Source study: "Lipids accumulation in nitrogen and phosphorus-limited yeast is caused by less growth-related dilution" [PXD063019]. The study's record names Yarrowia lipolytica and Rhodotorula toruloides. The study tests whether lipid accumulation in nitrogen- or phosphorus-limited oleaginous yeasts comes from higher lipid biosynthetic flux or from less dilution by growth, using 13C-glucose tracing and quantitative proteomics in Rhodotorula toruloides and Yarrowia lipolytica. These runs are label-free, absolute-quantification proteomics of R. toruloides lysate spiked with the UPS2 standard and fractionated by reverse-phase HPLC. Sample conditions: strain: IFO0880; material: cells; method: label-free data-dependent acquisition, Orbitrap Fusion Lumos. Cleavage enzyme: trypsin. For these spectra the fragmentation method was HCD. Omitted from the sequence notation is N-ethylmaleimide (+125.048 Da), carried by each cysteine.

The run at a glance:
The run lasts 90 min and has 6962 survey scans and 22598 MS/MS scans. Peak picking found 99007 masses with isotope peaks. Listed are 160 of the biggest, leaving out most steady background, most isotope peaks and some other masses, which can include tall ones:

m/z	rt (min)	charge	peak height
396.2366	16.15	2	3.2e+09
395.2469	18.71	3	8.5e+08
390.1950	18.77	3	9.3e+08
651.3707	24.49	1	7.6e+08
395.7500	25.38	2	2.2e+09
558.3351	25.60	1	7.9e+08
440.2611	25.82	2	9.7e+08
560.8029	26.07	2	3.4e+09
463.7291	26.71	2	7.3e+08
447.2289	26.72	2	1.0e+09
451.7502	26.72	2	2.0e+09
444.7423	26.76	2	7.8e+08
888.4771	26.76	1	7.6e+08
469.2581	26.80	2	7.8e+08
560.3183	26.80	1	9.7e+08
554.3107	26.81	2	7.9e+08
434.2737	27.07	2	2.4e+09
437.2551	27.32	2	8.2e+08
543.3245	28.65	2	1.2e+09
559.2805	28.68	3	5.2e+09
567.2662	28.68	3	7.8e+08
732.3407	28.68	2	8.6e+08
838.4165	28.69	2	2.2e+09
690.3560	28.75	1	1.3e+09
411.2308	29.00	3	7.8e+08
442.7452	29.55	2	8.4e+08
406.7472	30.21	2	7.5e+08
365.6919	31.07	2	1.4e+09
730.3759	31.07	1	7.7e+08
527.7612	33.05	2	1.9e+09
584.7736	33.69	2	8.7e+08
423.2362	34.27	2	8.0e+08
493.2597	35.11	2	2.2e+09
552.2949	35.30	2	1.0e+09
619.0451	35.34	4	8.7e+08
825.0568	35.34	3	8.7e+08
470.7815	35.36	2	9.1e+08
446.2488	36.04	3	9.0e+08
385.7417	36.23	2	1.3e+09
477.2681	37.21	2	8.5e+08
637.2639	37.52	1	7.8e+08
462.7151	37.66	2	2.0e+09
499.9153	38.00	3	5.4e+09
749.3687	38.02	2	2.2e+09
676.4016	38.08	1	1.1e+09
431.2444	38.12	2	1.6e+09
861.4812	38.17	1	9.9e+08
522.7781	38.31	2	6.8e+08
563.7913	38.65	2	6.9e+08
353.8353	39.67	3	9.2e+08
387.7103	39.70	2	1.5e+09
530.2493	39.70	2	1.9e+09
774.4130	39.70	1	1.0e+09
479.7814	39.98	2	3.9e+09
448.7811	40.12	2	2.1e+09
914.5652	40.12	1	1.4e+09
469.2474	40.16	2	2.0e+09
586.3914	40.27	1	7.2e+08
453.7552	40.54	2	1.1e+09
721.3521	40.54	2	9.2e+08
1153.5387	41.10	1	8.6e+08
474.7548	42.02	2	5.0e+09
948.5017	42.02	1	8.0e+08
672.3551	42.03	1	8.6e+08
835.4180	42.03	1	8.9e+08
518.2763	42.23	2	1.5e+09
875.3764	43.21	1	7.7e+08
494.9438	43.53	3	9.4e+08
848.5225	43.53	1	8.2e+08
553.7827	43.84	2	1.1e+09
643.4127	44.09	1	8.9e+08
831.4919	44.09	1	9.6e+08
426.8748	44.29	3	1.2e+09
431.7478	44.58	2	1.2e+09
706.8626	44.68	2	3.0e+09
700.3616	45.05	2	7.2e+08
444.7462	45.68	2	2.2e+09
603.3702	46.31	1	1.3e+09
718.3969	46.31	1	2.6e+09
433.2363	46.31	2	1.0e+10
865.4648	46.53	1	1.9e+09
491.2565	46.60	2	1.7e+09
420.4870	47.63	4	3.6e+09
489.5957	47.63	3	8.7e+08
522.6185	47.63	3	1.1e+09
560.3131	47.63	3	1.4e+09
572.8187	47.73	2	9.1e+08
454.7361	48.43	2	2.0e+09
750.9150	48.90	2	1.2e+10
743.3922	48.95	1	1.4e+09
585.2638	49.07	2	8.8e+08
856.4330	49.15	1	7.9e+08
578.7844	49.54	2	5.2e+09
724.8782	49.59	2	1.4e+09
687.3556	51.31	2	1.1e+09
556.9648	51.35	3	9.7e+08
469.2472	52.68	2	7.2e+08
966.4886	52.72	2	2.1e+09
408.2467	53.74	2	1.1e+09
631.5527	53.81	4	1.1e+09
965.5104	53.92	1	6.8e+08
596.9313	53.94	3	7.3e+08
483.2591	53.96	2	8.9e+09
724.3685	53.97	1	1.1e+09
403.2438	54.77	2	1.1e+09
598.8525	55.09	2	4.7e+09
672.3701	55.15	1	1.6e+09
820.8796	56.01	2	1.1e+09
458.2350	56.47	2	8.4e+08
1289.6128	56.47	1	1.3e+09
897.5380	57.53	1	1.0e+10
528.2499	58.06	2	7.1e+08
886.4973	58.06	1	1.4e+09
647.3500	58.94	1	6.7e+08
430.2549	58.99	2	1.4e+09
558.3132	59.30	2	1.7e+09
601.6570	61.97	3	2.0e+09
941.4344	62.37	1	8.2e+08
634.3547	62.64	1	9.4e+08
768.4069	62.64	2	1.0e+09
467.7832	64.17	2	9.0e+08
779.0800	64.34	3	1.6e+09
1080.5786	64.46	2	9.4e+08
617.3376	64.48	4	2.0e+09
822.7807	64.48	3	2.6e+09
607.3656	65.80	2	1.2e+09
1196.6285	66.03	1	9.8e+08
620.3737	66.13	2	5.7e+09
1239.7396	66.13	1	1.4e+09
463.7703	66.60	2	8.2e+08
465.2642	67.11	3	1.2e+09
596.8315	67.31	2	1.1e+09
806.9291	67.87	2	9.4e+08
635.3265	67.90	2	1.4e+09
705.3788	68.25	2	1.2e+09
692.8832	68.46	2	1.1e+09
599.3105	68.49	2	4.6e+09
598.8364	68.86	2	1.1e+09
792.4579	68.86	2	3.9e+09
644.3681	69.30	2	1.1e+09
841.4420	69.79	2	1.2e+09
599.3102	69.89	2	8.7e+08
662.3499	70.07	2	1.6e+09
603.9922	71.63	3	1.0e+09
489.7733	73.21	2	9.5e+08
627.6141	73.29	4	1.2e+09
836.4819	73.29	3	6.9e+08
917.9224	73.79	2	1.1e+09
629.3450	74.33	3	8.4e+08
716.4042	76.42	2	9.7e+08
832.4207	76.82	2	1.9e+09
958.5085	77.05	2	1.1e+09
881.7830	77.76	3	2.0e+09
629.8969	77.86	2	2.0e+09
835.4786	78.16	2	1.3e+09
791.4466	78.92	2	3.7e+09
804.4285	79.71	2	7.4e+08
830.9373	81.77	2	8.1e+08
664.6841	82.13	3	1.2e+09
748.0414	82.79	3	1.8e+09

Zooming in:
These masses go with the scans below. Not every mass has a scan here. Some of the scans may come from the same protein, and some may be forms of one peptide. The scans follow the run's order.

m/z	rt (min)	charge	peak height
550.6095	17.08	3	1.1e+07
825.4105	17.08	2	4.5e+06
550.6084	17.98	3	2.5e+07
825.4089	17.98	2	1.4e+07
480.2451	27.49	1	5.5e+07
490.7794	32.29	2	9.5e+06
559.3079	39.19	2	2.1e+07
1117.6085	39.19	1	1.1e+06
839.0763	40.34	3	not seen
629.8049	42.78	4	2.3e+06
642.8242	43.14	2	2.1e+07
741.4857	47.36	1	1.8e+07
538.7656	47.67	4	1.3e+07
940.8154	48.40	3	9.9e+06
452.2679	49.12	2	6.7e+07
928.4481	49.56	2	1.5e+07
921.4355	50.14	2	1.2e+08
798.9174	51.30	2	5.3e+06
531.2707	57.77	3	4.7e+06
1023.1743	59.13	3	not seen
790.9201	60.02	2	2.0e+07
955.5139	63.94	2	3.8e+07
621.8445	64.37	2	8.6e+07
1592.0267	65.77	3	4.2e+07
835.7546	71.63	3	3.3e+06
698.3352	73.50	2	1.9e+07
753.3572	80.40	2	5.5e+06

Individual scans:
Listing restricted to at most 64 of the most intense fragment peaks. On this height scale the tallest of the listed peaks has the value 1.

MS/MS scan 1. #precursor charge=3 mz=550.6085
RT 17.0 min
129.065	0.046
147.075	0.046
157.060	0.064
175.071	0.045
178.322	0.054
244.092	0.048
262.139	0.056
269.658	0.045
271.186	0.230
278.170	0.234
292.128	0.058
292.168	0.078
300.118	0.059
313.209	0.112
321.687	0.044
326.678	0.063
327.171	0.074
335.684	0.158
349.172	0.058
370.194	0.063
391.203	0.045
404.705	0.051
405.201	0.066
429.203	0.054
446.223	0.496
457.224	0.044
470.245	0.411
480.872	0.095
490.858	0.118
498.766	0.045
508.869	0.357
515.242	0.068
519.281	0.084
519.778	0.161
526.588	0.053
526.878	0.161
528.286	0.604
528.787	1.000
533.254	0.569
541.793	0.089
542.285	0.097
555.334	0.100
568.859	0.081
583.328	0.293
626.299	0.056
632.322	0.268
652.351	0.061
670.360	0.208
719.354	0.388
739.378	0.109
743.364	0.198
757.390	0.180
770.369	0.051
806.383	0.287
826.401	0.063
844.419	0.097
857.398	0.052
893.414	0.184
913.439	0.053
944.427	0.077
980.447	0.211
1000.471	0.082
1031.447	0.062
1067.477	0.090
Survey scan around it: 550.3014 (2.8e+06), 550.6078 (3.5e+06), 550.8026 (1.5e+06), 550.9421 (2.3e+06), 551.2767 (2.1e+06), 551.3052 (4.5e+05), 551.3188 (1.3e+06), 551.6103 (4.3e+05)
Top candidate: ARQNLSSSSSVSPSDK
Reliability: 99%
From: Cyclopropane-fatty-acyl-phospholipid synthase (FGENESH: predicted gene_4.199, A0A0K3CDA0)
Peaks accounted for: 147.075 int. SS-CO, 157.060 int. SS-H2O, 175.071 int. SS, 262.139 y2, 292.168 b5^2, 300.118 int. PSD, 326.678 b6-H2O^2, 327.171 b6-NH3^2, 335.684 b6^2, 349.172 y3, 370.194 b7-H2O^2, 446.223 y4, 457.224 b9-H2O^2, 470.245 b4, 515.242 y5-H2O, 533.254 y5, 555.334 a5, 583.328 b5, 632.322 y6, 652.351 b6-H2O, 670.360 b6, 719.354 y7, 739.378 b7-H2O, 757.390 b7, 806.383 y8, 844.419 b8, 893.414 y9, 913.439 b9-H2O, 980.447 y10, 1000.471 b10-H2O, 1067.477 y11

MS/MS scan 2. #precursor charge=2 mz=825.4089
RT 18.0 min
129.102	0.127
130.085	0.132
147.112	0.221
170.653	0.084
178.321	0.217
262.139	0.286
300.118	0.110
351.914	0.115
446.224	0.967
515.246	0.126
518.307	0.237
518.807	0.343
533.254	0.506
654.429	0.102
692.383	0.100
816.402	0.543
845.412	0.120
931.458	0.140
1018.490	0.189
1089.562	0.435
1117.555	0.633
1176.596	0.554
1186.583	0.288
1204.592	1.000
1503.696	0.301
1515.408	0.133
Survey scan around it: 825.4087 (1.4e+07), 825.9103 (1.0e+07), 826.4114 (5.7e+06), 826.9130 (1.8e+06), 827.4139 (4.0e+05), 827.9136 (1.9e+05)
The same neutral mass as scan 1, at another charge. The peaks in common include scan 1's y2, y4 and y5.
Top candidate: ARQNLSSSSSVSPSDK
Reliability: 90%
From: Cyclopropane-fatty-acyl-phospholipid synthase (FGENESH: predicted gene_4.199, A0A0K3CDA0)
Peaks accounted for: 129.102 y1-H2O, 130.085 y1-NH3, 147.112 y1, 262.139 y2, 300.118 int. PSD, 446.224 y4, 515.246 y5-H2O, 533.254 y5, 816.402 precursor-H2O^2, 931.458 b9, 1018.490 b10, 1089.562 a11, 1117.555 b11, 1176.596 a12, 1186.583 b12-H2O, 1204.592 b12, 1503.696 b15

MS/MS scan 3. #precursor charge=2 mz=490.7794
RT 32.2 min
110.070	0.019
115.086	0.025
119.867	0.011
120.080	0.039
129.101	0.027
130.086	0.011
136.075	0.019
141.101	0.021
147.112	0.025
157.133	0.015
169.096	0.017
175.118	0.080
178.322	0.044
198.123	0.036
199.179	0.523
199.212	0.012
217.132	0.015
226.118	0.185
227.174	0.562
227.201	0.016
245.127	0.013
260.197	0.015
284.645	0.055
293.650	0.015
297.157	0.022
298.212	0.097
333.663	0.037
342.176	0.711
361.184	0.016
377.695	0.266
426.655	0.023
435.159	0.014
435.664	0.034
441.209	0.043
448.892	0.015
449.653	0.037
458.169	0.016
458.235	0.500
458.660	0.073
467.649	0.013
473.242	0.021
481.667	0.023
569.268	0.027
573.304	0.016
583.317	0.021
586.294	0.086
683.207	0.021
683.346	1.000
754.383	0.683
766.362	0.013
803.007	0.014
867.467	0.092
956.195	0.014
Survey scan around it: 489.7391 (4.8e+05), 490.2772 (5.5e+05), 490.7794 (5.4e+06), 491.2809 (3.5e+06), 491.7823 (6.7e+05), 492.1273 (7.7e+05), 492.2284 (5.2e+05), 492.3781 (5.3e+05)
Top candidate: LLAPQPGER
Reliability: 99%
From: Cyclopropane-fatty-acyl-phospholipid synthase (FGENESH: predicted gene_4.199, A0A0K3CDA0)
Peaks accounted for: 141.101 int. AP-CO, 169.096 int. AP, 175.118 y1, 198.123 int. PQ-CO, 199.179 a2, 226.118 int. PQ, 227.174 b2, 284.645 y5-H2O^2, 293.650 y5^2, 297.157 int. APQ, 298.212 b3, 333.663 y6-NH3^2, 342.176 y6^2, 361.184 y3, 377.695 y7^2, 441.209 y4-NH3, 458.235 y4, 569.268 y5-NH3, 586.294 y5, 683.346 y6, 754.383 y7, 867.467 y8

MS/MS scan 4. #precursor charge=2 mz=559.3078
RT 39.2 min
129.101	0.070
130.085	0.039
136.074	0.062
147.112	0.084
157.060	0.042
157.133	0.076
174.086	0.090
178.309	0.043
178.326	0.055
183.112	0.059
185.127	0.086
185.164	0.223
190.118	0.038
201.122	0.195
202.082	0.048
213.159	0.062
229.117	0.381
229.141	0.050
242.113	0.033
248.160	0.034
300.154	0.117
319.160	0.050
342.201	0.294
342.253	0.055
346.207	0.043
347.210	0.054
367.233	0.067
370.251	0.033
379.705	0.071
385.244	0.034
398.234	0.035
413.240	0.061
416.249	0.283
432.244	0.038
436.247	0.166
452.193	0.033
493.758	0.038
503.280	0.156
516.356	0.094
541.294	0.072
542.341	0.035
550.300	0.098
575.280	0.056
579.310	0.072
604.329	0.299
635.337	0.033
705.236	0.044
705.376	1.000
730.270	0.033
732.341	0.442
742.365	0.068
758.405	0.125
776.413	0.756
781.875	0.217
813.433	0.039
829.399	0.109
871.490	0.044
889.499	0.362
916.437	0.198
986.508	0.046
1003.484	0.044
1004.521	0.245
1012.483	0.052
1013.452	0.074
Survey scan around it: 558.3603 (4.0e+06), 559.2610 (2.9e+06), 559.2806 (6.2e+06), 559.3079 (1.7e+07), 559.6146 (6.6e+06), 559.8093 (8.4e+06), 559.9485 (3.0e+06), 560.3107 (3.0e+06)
Top candidate: LDLATTSPATK
Reliability: 99%
From: Uncharacterized protein (FGENESH: predicted gene_1.60, A0A0K3C3Q0)
Peaks accounted for: 129.101 y1-H2O, 130.085 y1-NH3, 147.112 y1, 157.133 int. LA-CO, 185.127 int. LA, 201.122 a2, 229.117 b2, 248.160 y2, 300.154 int. DLA, 342.201 b3, 379.705 y8-H2O^2, 385.244 a4, 398.234 y4-H2O, 413.240 b4, 416.249 y4, 436.247 y9-H2O^2, 493.758 y10-H2O^2, 503.280 y5, 550.300 precursor-H2O^2, 604.329 y6, 705.376 y7, 758.405 y8-H2O, 776.413 y8, 871.490 y9-H2O, 889.499 y9, 986.508 y10-H2O, 1004.521 y10

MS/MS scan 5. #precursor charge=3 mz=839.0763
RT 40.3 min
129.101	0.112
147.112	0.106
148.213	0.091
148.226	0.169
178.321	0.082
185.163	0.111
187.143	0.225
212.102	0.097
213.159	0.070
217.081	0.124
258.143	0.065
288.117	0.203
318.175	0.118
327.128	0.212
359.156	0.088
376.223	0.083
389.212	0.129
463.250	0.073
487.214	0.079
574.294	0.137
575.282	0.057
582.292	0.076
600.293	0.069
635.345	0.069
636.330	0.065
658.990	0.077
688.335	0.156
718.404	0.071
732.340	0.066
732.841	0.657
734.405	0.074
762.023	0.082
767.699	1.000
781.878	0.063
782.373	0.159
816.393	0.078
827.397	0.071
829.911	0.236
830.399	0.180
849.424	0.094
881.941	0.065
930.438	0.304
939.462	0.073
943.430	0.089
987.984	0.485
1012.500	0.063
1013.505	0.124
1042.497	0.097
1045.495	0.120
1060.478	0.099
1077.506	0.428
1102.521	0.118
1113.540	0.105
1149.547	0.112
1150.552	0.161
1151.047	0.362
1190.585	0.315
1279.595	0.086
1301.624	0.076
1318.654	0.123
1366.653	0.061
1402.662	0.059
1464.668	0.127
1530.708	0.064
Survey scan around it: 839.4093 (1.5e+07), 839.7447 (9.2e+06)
Top candidate: TIPNDPDQDLNGHGSHVAGTIASAK
Reliability: 90%
From: Uncharacterized protein (AAT19DRAFT_16672, A0A2T0A406)
Peaks accounted for: 129.101 y1-H2O, 147.112 y1, 187.143 a2, 327.128 int. PND, 376.223 y4, 718.404 y8, 767.699 y23^3, 881.941 y18^2, 930.438 y19-H2O^2, 939.462 y19^2, 987.984 y20^2, 1045.495 y21^2, 1102.521 y22^2, 1149.547 b23^2, 1151.047 y23^2

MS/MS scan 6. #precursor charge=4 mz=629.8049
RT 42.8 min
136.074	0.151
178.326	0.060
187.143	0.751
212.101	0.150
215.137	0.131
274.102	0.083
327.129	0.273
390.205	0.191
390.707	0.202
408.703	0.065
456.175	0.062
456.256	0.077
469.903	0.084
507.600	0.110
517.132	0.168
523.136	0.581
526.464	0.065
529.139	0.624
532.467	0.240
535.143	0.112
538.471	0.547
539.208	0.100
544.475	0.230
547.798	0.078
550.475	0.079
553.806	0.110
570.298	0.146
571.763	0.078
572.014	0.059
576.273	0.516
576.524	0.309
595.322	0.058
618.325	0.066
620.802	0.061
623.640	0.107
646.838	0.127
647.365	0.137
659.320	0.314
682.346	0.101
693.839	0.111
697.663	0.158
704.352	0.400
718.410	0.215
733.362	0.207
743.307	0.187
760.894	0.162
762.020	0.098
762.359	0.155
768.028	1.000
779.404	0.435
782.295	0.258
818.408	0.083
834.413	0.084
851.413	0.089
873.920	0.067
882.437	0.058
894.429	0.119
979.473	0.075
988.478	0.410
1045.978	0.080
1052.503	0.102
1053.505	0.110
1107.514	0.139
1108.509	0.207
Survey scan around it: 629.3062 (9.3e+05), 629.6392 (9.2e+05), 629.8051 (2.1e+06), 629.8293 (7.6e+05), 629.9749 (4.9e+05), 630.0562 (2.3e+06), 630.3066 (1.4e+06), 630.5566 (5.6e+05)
Against scan 5, this peptide measures about 0.98 Da heavier. The peaks in common include scan 5's y8. Moved by the same mass, divided by the ion's charge: scan 5's y18^2 to 882.437, y20^2 to 988.478, y23^3 to 768.028.
Top candidate: TIPNDPDQDLN(+0.98)GHGSHVAGTIASAK
Reliability: 90%
From: Uncharacterized protein (AAT19DRAFT_16672, A0A2T0A406)
Peaks accounted for: 187.143 a2, 215.137 b2, 327.129 int. PND, 456.175 int. DPDQ, 469.903 y15^3, 507.600 y16^3, 539.208 int. PNDPD, 576.273 y23^4, 576.524 y23^4 iso1, 618.325 y13^2, 646.838 y14^2, 647.365 y7, 659.320 y20^3, 697.663 y21^3, 704.352 y15^2, 718.410 y8, 760.894 y16^2, 768.028 y23^3, 818.408 y17^2, 873.920 y18-NH3^2, 882.437 y18^2, 979.473 y20-H2O^2, 988.478 y20^2

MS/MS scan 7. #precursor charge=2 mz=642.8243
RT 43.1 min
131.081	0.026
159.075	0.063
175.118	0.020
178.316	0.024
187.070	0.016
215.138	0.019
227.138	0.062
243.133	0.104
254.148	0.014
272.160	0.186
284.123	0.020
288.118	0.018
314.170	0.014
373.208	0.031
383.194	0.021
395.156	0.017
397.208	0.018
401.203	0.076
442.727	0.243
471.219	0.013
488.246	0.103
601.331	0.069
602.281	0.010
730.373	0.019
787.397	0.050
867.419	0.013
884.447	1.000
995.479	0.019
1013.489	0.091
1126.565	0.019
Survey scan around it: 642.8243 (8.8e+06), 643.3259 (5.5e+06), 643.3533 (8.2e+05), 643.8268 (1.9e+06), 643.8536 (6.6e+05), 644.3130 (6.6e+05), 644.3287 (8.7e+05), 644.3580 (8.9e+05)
Top candidate: SALEPGELPSER
Reliability: 99%
From: protein-serine/threonine phosphatase (Rt10032_c13g5019, A0A511KKU1)
Peaks accounted for: 131.081 a2, 159.075 b2, 175.118 y1, 187.070 int. GE, 215.138 int. LE-CO, 243.133 int. LE, 254.148 b3-H2O, 272.160 b3, 284.123 int. EPG, 314.170 int. ALE, 373.208 a4, 383.194 b4-H2O, 397.208 int. LEPG, 401.203 b4, 442.727 y8^2, 471.219 y4-NH3, 488.246 y4, 601.331 y5, 730.373 y6, 787.397 y7, 867.419 y8-NH3, 884.447 y8, 995.479 y9-H2O, 1013.489 y9, 1126.565 y10

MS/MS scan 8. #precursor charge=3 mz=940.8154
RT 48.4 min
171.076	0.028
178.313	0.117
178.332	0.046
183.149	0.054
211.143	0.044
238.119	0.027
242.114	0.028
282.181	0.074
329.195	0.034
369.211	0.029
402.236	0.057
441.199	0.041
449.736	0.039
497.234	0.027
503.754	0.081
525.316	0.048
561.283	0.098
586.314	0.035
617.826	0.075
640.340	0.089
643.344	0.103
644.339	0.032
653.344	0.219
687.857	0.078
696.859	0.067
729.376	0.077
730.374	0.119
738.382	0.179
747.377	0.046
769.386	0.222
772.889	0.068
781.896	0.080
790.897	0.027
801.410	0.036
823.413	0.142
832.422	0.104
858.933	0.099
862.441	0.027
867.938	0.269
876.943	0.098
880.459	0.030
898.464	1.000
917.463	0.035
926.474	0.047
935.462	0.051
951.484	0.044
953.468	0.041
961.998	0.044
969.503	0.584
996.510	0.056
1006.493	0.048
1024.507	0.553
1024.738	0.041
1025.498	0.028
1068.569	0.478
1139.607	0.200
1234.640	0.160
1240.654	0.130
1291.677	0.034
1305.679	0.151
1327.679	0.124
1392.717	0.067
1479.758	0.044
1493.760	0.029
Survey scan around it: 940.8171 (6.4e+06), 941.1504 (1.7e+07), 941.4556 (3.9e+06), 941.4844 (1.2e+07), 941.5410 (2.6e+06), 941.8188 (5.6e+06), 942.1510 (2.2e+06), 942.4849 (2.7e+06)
Top candidate: RATPVDEPSAPIASTSTAVAPASGPSPTGK
Reliability: 99%
From: RHTO0S11e05336g1_1 (RHTO0S_11e05336g, A0A061BFT1)
Peaks accounted for: 183.149 int. PI-CO, 211.143 int. PI, 242.114 int. SGP, 282.181 int. API, 329.195 b3, 369.211 int. ATPV, 402.236 y4, 441.199 int. PVDE, 449.736 y10^2, 497.234 int. PASGPS, 503.754 b10-H2O^2, 525.316 b5, 561.283 b11^2, 586.314 y6, 617.826 b12^2, 640.340 b6, 643.344 y7, 644.339 b13-H2O^2, 653.344 b13^2, 687.857 b14-H2O^2, 696.859 b14^2, 730.374 y8, 738.382 b15-H2O^2, 747.377 b15^2, 769.386 b7, 781.896 b16-H2O^2, 790.897 b16^2, 801.410 y9, 832.422 b17-H2O^2, 867.938 b18-H2O^2, 876.943 b18^2, 880.459 y10-H2O, 898.464 y10, 917.463 b19-H2O^2, 926.474 b19^2, 935.462 b9-H2O, 951.484 y11-H2O, 953.468 b9, 961.998 b20^2, 969.503 y11, 996.510 a10, 1006.493 b10-H2O, 1024.507 b10, 1068.569 y12, 1139.607 y13, 1234.640 b12, 1240.654 y14, 1305.679 b13, 1327.679 y15, 1392.717 b14, 1493.760 b15

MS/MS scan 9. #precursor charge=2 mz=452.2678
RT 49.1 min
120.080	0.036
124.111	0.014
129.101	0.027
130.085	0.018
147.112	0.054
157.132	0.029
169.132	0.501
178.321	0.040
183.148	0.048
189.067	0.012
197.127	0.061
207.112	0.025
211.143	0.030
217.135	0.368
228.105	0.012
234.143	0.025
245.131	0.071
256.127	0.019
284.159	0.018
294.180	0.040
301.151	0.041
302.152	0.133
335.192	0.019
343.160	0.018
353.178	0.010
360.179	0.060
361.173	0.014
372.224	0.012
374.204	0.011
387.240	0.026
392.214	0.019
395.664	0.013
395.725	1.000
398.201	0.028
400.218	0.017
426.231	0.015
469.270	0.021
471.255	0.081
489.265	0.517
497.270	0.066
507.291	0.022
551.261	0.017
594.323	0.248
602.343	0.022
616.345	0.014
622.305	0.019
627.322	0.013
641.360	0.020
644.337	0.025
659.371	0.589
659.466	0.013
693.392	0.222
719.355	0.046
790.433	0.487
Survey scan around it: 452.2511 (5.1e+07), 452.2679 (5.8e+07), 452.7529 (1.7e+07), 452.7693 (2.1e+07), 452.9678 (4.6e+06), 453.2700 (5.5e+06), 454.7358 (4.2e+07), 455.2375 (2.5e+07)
Top candidate: IPVSNVFK
Reliability: 95%
From: Elongation factor 1 alpha-like protein (FGENESH: predicted gene_6.338, A0A0K3CGA3)
Peaks accounted for: 120.080 imm(F), 129.101 y1-H2O, 130.085 y1-NH3, 147.112 y1, 169.132 int. PV-CO, 183.148 a2, 197.127 int. PV, 211.143 b2, 284.159 int. PVS, 294.180 y2, 301.151 int. VSN, 395.725 y7^2, 398.201 int. PVSN, 400.218 int. VSNV, 497.270 int. PVSNV, 507.291 y4, 594.323 y5, 644.337 int. PVSNVF, 693.392 y6, 790.433 y7

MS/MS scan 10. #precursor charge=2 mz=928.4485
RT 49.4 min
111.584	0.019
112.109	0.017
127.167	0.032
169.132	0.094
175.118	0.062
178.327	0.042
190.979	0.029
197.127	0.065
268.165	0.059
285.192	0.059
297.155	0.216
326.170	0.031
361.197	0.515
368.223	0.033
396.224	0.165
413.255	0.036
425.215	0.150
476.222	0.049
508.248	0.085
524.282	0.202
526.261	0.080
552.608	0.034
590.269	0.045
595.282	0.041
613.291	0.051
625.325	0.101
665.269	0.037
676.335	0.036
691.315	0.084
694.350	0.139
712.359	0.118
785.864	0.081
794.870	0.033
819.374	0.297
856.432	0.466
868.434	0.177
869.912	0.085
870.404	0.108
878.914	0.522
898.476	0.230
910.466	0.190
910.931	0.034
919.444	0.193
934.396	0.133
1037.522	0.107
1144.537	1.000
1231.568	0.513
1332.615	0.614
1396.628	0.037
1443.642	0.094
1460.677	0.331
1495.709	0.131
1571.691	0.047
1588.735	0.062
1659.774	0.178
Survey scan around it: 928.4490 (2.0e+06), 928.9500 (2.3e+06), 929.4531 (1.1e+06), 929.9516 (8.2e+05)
Top candidate: VPAQQTSPLDQTNDWR
Reliability: 99%
From: BY PROTMAP: gi|342319447|gb|EGU11395.1| DEAH box polypeptide 36 [Rhodotorula glutinis ATCC 204091] (FGENESH: predicted gene_13.27, A0A0K3CT09)
Peaks accounted for: 169.132 a2, 175.118 y1, 197.127 b2, 268.165 b3, 297.155 int. PAQ, 326.170 int. PLD, 361.197 y2, 396.224 b4, 425.215 int. PAQQ, 476.222 y3, 524.282 b5, 526.261 int. PAQQT, 590.269 y4, 613.291 int. PAQQTS, 625.325 b6, 691.315 y5, 694.350 b7-H2O, 712.359 b7, 785.864 y13-H2O^2, 794.870 y13^2, 819.374 y6, 869.912 y15-H2O^2, 870.404 y15-NH3^2, 878.914 y15^2, 919.444 precursor-H2O^2, 934.396 y7, 1037.522 b10, 1144.537 y9, 1231.568 y10, 1332.615 y11, 1443.642 y12-NH3, 1460.677 y12, 1495.709 b14, 1588.735 y13, 1659.774 y14

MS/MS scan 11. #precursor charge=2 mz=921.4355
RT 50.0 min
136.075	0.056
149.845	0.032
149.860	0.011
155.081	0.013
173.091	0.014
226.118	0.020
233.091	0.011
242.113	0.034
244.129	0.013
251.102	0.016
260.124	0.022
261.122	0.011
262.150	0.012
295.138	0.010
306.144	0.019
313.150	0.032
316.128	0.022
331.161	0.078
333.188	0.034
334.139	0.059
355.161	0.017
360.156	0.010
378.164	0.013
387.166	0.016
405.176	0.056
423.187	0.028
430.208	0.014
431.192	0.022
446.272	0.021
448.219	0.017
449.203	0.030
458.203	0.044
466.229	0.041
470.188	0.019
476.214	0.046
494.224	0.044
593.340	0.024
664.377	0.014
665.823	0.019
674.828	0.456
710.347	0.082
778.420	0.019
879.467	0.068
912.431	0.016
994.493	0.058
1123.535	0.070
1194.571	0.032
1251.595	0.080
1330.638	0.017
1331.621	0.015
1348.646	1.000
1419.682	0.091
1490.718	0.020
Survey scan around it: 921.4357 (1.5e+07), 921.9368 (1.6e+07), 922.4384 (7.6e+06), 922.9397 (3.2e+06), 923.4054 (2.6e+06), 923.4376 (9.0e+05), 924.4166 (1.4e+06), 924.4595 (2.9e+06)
Top candidate: YSTAAPGAEDTNAFIASR
Reliability: 99%
From: FGENESH: predicted gene_3.229 protein (FGENESH: predicted gene_3.229, A0A0K3CBB0)
Peaks accounted for: 136.075 imm(Y), 155.081 int. PG, 173.091 int. TA, 226.118 int. APG, 233.091 b2-H2O, 242.113 int. STA-H2O, 244.129 int. TAA, 251.102 b2, 260.124 int. STA, 262.150 y2, 331.161 int. STAA, 333.188 y3, 334.139 b3-H2O, 355.161 int. PGAE, 405.176 b4-H2O, 423.187 b4, 446.272 y4, 466.229 a5, 470.188 int. PGAED, 476.214 b5-H2O, 494.224 b5, 593.340 y5, 664.377 y6, 665.823 y13-H2O^2, 674.828 y13^2, 710.347 y14^2, 778.420 y7, 879.467 y8, 912.431 precursor-H2O^2, 994.493 y9, 1123.535 y10, 1194.571 y11, 1251.595 y12, 1330.638 y13-H2O, 1331.621 y13-NH3, 1348.646 y13, 1419.682 y14, 1490.718 y15

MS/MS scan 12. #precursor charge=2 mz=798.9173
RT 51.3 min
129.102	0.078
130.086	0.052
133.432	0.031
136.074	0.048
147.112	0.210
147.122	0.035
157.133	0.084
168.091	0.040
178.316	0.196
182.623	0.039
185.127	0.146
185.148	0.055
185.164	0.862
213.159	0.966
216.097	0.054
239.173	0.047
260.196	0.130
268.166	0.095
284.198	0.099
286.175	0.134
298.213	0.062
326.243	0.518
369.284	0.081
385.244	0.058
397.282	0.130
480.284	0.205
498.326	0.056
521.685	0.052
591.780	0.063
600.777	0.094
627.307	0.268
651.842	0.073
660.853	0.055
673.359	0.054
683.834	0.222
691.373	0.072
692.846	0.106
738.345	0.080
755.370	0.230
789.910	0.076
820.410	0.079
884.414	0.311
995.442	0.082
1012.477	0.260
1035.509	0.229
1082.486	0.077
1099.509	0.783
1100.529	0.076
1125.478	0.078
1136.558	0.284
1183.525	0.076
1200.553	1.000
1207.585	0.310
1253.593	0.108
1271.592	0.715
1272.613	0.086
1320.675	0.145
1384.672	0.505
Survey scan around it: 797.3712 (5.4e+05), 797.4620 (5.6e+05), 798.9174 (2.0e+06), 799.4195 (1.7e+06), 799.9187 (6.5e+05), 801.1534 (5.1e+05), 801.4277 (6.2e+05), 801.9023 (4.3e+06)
Top candidate: LVLATSQEQM(+15.99)GYLK
Reliability: 99%
From: L-2-hydroxyglutarate dehydrogenase, mitochondrial (FGENESH: predicted gene_12.165, A0A0K3CKF0)
Peaks accounted for: 129.102 y1-H2O, 130.086 y1-NH3, 136.074 imm(Y), 147.112 y1, 157.133 int. LA-CO, 185.127 int. LA, 185.164 a2, 213.159 b2, 216.097 int. SQ, 260.196 y2, 268.166 int. LAT-H2O, 284.198 int. VLA, 286.175 int. LAT, 326.243 b3, 369.284 a4, 385.244 int. VLAT, 397.282 b4, 480.284 y4, 498.326 b5, 591.780 y10-H2O^2, 600.777 y10^2, 627.307 y5, 683.834 y12-H2O^2, 691.373 y6-CH4SO, 692.846 y12^2, 738.345 y6-NH3, 755.370 y6, 789.910 precursor-H2O^2, 884.414 y7, 995.442 y8-NH3, 1012.477 y8, 1035.509 y9-CH4SO, 1082.486 y9-NH3, 1099.509 y9, 1100.529 b10-NH3, 1136.558 y10-CH4SO, 1183.525 y10-NH3, 1200.553 y10, 1207.585 y11-CH4SO, 1253.593 y11-H2O, 1271.592 y11, 1320.675 y12-CH4SO, 1384.672 y12

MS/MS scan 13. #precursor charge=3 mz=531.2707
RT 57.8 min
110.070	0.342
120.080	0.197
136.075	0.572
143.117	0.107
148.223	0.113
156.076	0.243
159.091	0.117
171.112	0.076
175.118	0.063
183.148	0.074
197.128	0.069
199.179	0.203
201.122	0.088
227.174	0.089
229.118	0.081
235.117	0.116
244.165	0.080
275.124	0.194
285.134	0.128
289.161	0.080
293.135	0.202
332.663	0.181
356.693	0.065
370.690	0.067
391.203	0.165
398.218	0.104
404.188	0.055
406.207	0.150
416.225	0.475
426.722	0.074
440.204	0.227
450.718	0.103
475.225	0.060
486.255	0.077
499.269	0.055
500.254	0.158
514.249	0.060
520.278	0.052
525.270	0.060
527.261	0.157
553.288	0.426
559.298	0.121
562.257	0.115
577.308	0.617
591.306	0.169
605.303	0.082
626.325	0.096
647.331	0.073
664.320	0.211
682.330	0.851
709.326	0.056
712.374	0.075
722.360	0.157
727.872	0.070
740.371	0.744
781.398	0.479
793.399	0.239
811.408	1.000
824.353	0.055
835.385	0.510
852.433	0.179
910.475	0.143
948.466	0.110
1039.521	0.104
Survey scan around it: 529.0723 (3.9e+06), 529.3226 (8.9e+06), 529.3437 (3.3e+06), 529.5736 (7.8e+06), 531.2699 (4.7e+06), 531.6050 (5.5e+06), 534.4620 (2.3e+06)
Top candidate: HPITAGYAVELFHH
Reliability: 99%
From: Elongation factor 1 alpha-like protein (FGENESH: predicted gene_6.338, A0A0K3CGA3)
Peaks accounted for: 110.070 imm(H), 120.080 imm(F), 136.075 imm(Y), 143.117 int. AV-CO, 156.076 y1, 171.112 int. AV, 201.122 int. VE-CO, 229.118 int. VE, 235.117 b2, 275.124 y2-H2O, 285.134 int. FH, 289.161 b6^2, 293.135 y2, 332.663 y5-H2O^2, 370.690 b7^2, 391.203 y6^2, 398.218 int. LFH, 406.207 b8^2, 426.722 y7^2, 440.204 y3, 525.270 precursor-H2O^3, 527.261 int. ELFH, 553.288 y4, 559.298 b6-H2O, 577.308 b6, 664.320 y5-H2O, 682.330 y5, 712.374 a7, 722.360 b7-H2O, 727.872 y13^2, 740.371 b7, 781.398 y6, 793.399 b8-H2O, 811.408 b8, 852.433 y7, 910.475 b9, 1039.521 b10

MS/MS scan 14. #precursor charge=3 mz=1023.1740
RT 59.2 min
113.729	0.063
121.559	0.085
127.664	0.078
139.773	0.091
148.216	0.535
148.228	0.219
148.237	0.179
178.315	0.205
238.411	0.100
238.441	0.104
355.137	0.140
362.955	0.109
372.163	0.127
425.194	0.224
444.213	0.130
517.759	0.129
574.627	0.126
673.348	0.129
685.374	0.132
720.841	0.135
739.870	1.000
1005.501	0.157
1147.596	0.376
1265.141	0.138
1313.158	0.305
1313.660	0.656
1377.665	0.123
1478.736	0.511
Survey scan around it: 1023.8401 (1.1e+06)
Top candidate: QWGAPPTGPAAHASFIPPGANGQATPTGPASR
Reliability: 60%
From: BY PROTMAP: gi|472585391|gb|EMS22945.1| cyclin-dependent protein kinase [Rhodosporidium toruloides NP11] gi|647399498|emb|CDR44325.1| RHTO0S09e02630g1_1 [Rhodosporidium toruloides] (FGENESH: predicted gene_11.236, A0A0K3CJM9), if the peptide is right
Peaks accounted for: 355.137 b3-NH3, 372.163 b3, 425.194 b4-H2O, 739.870 y16^2, 1313.158 y28^2, 1313.660 y28^2 iso1, 1478.736 y16

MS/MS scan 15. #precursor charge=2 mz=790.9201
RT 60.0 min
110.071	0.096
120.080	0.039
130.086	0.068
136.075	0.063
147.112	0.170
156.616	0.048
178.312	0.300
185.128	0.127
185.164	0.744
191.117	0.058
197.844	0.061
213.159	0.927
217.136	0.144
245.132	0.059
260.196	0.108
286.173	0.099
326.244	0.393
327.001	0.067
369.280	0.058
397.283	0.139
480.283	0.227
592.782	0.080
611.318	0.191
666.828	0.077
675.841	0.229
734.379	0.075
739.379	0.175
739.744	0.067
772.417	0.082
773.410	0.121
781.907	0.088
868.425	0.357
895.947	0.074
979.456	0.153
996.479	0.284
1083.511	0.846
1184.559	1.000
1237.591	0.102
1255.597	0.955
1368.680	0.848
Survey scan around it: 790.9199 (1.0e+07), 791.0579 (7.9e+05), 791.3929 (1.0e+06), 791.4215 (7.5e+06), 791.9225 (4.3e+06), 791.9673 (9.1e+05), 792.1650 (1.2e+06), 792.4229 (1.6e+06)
Compared with scan 12, this peptide measures about 15.99 Da lighter. Recurring here: scan 12's b2, b3, b4, y1, y2 and y4. Moved by the same mass: scan 12's y5 to 611.318, y6 to 739.379, y7 to 868.425, y8 to 996.479, y9 to 1083.511.
Top candidate: LVLATSQEQMGYLK
Reliability: 99%
From: L-2-hydroxyglutarate dehydrogenase, mitochondrial (FGENESH: predicted gene_12.165, A0A0K3CKF0)
Peaks accounted for: 130.086 y1-NH3, 136.075 imm(Y), 147.112 y1, 185.128 int. LA, 185.164 a2, 213.159 b2, 260.196 y2, 326.244 b3, 397.283 b4, 480.283 y4, 592.782 y10^2, 611.318 y5, 675.841 y12-H2O^2, 734.379 y13^2, 739.379 y6, 781.907 precursor-H2O^2, 868.425 y7, 979.456 y8-NH3, 996.479 y8, 1083.511 y9, 1184.559 y10, 1237.591 y11-H2O, 1255.597 y11, 1368.680 y12

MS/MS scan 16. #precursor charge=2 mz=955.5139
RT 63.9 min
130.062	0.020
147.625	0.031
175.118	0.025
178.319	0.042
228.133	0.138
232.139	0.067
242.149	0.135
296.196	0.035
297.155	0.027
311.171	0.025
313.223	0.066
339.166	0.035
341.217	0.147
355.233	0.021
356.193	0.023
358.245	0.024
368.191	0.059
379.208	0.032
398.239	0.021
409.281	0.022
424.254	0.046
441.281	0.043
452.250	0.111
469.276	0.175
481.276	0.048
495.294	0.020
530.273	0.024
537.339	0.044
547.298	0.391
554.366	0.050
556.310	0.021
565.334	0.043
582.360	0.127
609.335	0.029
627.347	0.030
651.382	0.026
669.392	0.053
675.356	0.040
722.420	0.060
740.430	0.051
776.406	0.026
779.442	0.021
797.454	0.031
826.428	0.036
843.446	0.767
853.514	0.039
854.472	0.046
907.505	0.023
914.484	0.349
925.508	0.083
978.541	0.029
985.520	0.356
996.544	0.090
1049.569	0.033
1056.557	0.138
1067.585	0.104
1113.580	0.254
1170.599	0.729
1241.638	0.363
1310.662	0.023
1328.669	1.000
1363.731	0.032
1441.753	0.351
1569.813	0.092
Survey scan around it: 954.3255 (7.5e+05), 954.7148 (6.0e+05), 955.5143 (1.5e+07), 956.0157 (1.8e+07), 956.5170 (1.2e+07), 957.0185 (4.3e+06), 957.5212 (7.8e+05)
Top candidate: AGVLQISAGGAAAPAQPAFGR
Reliability: 99%
From: BY PROTMAP: gi|342319447|gb|EGU11395.1| DEAH box polypeptide 36 [Rhodotorula glutinis ATCC 204091] (FGENESH: predicted gene_13.27, A0A0K3CT09)
Peaks accounted for: 175.118 y1, 228.133 b3, 232.139 y2, 242.149 int. LQ, 297.155 int. PAQ, 311.171 int. AAAP, 313.223 a4, 341.217 b4, 355.233 int. LQI, 368.191 int. APAQ, 379.208 y3, 398.239 int. GVLQ, 441.281 a5, 452.250 b5-NH3, 469.276 b5, 530.273 y5-NH3, 547.298 y5, 554.366 a6, 565.334 b6-NH3, 582.360 b6, 651.382 b7-H2O, 669.392 b7, 675.356 y6, 722.420 b8-H2O, 740.430 b8, 776.406 y17-H2O^2, 779.442 b9-H2O, 797.454 b9, 826.428 y8-NH3, 843.446 y8, 854.472 b10, 907.505 b11-H2O, 914.484 y9, 925.508 b11, 978.541 b12-H2O, 985.520 y10, 996.544 b12, 1049.569 b13-H2O, 1056.557 y11, 1067.585 b13, 1113.580 y12, 1170.599 y13, 1241.638 y14, 1310.662 y15-H2O, 1328.669 y15, 1363.731 b16, 1441.753 y16, 1569.813 y17

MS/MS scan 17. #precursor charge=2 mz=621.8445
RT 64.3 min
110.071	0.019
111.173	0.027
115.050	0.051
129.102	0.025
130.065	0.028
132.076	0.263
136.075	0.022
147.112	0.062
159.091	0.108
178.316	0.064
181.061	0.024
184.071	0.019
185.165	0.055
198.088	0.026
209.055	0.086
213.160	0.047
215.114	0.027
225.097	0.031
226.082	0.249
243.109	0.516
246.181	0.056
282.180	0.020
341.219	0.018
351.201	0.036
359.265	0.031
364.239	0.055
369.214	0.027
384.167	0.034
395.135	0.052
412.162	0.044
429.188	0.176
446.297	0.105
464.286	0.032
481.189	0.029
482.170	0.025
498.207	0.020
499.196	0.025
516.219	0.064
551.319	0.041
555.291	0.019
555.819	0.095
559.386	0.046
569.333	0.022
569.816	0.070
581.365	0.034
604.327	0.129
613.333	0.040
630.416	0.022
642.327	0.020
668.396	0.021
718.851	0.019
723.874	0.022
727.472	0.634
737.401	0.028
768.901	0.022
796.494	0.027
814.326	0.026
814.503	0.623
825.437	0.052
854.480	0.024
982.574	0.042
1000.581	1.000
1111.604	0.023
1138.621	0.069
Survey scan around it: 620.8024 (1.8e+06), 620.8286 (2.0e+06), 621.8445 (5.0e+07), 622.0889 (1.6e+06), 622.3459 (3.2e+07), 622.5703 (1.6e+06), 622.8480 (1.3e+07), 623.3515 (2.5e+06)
Top candidate: NQWSPALSIVK
Reliability: 99%
From: RHTO0S03e10088g1_1 (RHTO0S_03e10088g, A0A061AT36)
Peaks accounted for: 129.102 y1-H2O, 147.112 y1, 159.091 imm(W), 185.165 int. IV-CO, 213.160 int. IV, 215.114 a2, 225.097 b2-H2O, 226.082 b2-NH3, 243.109 b2, 246.181 y2, 282.180 int. PAL, 359.265 y3, 364.239 y7^2, 369.214 int. SPAL, 412.162 b3-NH3, 429.188 b3, 446.297 y4, 498.207 b4-H2O, 499.196 b4-NH3, 516.219 b4, 555.819 y10-H2O^2, 559.386 y5, 581.365 int. PALSIV, 613.333 precursor-NH3^2, 630.416 y6, 727.472 y7, 796.494 y8-H2O, 814.503 y8, 982.574 y9-H2O, 1000.581 y9, 1111.604 y10-NH3

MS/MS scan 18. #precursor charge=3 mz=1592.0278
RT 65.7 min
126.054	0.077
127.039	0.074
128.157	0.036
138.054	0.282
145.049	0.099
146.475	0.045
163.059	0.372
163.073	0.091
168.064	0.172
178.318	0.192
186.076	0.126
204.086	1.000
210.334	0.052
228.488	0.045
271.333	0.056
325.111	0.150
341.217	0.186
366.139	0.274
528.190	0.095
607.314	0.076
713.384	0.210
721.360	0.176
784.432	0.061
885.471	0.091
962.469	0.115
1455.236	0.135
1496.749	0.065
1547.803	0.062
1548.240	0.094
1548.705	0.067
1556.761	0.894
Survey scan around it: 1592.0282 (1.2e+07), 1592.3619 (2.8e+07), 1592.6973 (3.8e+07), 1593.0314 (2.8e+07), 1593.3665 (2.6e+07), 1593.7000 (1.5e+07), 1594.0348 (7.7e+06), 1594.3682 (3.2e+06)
Top candidate: GALHDLNPGSPNLLSFNN(+1864.63)YTAPSSTPPK
Reliability: 90%
From: Uncharacterized protein (AAT19DRAFT_16672, A0A2T0A406)
Peaks accounted for: 138.054 HexNAc fragment oxonium, 168.064 HexNAc-2H2O oxonium, 186.076 HexNAc-H2O oxonium, 204.086 HexNAc oxonium, 341.217 y3, 366.139 HexHexNAc oxonium, 528.190 Hex2HexNAc oxonium, 607.314 b6, 713.384 y7, 721.360 b7, 784.432 y8, 885.471 y9, 962.469 b10, 1455.236 Y0^2, 1556.761 Y1^2

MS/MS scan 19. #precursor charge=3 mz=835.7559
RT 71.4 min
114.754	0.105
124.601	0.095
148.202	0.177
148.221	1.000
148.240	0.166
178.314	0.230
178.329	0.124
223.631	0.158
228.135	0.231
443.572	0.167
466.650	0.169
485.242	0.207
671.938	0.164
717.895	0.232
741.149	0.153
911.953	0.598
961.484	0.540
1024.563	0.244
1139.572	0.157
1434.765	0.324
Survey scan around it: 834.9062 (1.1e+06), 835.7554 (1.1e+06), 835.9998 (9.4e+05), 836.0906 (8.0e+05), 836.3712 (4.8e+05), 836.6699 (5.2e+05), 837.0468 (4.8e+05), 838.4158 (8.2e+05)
Top candidate: VQQEVVGDDTPALESVLQADVHR
Reliability: 90%
From: Regulation oftranslational elongation-related protein (Rt10032_c17g5927, A0A511KNF5)
Peaks accounted for: 228.135 b2, 485.242 b4, 717.895 y13^2, 911.953 y17^2, 961.484 y18^2, 1024.563 y9, 1139.572 y21^2, 1434.765 y13

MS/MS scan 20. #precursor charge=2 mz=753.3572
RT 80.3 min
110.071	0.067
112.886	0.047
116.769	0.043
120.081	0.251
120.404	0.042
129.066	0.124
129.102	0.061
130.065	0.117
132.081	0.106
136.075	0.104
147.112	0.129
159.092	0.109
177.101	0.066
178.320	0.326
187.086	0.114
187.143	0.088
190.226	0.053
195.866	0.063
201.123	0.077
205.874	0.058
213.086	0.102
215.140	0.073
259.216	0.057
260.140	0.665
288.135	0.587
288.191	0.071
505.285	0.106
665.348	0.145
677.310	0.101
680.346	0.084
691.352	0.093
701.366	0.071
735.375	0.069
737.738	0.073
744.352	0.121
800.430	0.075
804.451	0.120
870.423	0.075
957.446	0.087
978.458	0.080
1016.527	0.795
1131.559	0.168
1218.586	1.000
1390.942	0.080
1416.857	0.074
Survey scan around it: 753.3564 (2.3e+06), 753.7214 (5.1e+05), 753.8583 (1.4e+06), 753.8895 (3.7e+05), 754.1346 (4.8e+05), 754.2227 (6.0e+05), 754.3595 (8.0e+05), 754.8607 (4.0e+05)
Top candidate: TWSDPDLWQMVK
Reliability: 99%
From: Uncharacterized protein (FGENESH: predicted gene_1.60, A0A0K3C3Q0)
Peaks accounted for: 129.102 y1-H2O, 147.112 y1, 159.092 imm(W), 213.086 int. DP, 260.140 a2, 288.135 b2, 505.285 y4, 691.352 y5, 744.352 precursor-H2O^2, 804.451 y6, 1016.527 y8, 1131.559 y9, 1218.586 y10

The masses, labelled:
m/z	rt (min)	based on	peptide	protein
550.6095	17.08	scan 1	ARQNLSSSSSVSPSDK	Cyclopropane-fatty-acyl-phospholipid synthase (A0A0K3CDA0)
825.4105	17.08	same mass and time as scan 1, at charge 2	ARQNLSSSSSVSPSDK	Cyclopropane-fatty-acyl-phospholipid synthase (A0A0K3CDA0)
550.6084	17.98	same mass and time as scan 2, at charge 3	ARQNLSSSSSVSPSDK	Cyclopropane-fatty-acyl-phospholipid synthase (A0A0K3CDA0)
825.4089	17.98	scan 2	ARQNLSSSSSVSPSDK	Cyclopropane-fatty-acyl-phospholipid synthase (A0A0K3CDA0)
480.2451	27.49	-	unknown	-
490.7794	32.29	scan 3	LLAPQPGER	Cyclopropane-fatty-acyl-phospholipid synthase (A0A0K3CDA0)
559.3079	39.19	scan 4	LDLATTSPATK	Uncharacterized protein (A0A0K3C3Q0)
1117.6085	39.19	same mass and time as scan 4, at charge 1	LDLATTSPATK	Uncharacterized protein (A0A0K3C3Q0)
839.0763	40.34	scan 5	TIPNDPDQDLNGHGSHVAGTIASAK	Uncharacterized protein (A0A2T0A406)
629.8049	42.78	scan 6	TIPNDPDQDLN(+0.98)GHGSHVAGTIASAK	Uncharacterized protein (A0A2T0A406)
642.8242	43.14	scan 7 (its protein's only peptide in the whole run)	SALEPGELPSER	protein-serine/threonine phosphatase (A0A511KKU1) (rests on one peptide)
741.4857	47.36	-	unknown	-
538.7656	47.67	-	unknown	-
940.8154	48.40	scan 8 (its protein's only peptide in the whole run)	RATPVDEPSAPIASTSTAVAPASGPSPTGK	RHTO0S11e05336g1_1 (A0A061BFT1) (rests on one peptide)
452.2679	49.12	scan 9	IPVSNVFK	Elongation factor 1 alpha-like protein (A0A0K3CGA3)
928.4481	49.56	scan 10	VPAQQTSPLDQTNDWR	BY PROTMAP: gi|342319447|gb|EGU11395.1| DEAH box polypeptide 36 [Rhodotorula glutinis ATCC 204091] (A0A0K3CT09)
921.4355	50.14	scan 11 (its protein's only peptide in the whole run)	YSTAAPGAEDTNAFIASR	FGENESH: predicted gene_3.229 protein (A0A0K3CBB0) (rests on one peptide)
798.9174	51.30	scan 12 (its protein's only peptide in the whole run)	LVLATSQEQM(+15.99)GYLK	L-2-hydroxyglutarate dehydrogenase, mitochondrial (A0A0K3CKF0) (rests on one peptide)
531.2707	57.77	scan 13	HPITAGYAVELFHH	Elongation factor 1 alpha-like protein (A0A0K3CGA3)
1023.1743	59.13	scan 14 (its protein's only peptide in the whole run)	QWGAPPTGPAAHASFIPPGANGQATPTGPASR (uncertain)	BY PROTMAP: gi|472585391|gb|EMS22945.1| cyclin-dependent protein kinase [Rhodosporidium toruloides NP11] gi|647399498|emb|CDR44325.1| RHTO0S09e02630g1_1 [Rhodosporidium toruloides] (A0A0K3CJM9), if the peptide is right (rests on one peptide)
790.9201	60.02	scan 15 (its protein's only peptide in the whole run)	LVLATSQEQMGYLK	L-2-hydroxyglutarate dehydrogenase, mitochondrial (A0A0K3CKF0) (rests on one peptide)
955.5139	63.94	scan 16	AGVLQISAGGAAAPAQPAFGR	BY PROTMAP: gi|342319447|gb|EGU11395.1| DEAH box polypeptide 36 [Rhodotorula glutinis ATCC 204091] (A0A0K3CT09)
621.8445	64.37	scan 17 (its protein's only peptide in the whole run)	NQWSPALSIVK	RHTO0S03e10088g1_1 (A0A061AT36) (rests on one peptide)
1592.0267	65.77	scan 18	GALHDLNPGSPNLLSFNN(+1864.63)YTAPSSTPPK	Uncharacterized protein (A0A2T0A406)
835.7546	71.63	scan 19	VQQEVVGDDTPALESVLQADVHR	Regulation oftranslational elongation-related protein (A0A511KNF5)
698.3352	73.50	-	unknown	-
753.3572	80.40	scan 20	TWSDPDLWQMVK	Uncharacterized protein (A0A0K3C3Q0)

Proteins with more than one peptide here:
- Scans 1, 2 and 3: 2 peptides of Cyclopropane-fatty-acyl-phospholipid synthase (FGENESH: predicted gene_4.199, A0A0K3CDA0). These scans cover residues 35-43 and 82-97 of its 283 residues.
- Scans 4 and 20: 2 peptides of Uncharacterized protein (FGENESH: predicted gene_1.60, A0A0K3C3Q0). These scans cover residues 1256-1267 and 1397-1407 of its 1420 residues.
- Scans 5, 6 and 18: 2 peptides of Uncharacterized protein (AAT19DRAFT_16672, A0A2T0A406). These scans cover residues 220-244 and 472-499 of its 551 residues.
- Scans 9 and 13: 2 peptides of Elongation factor 1 alpha-like protein (FGENESH: predicted gene_6.338, A0A0K3CGA3). These scans cover residues 509-516 and 614-627 of its 714 residues.
- Scans 10 and 16: 2 peptides of BY PROTMAP: gi|342319447|gb|EGU11395.1| DEAH box polypeptide 36 [Rhodotorula glutinis ATCC 204091] (FGENESH: predicted gene_13.27, A0A0K3CT09). These scans cover residues 1124-1144 and 1599-1614 of its 2277 residues.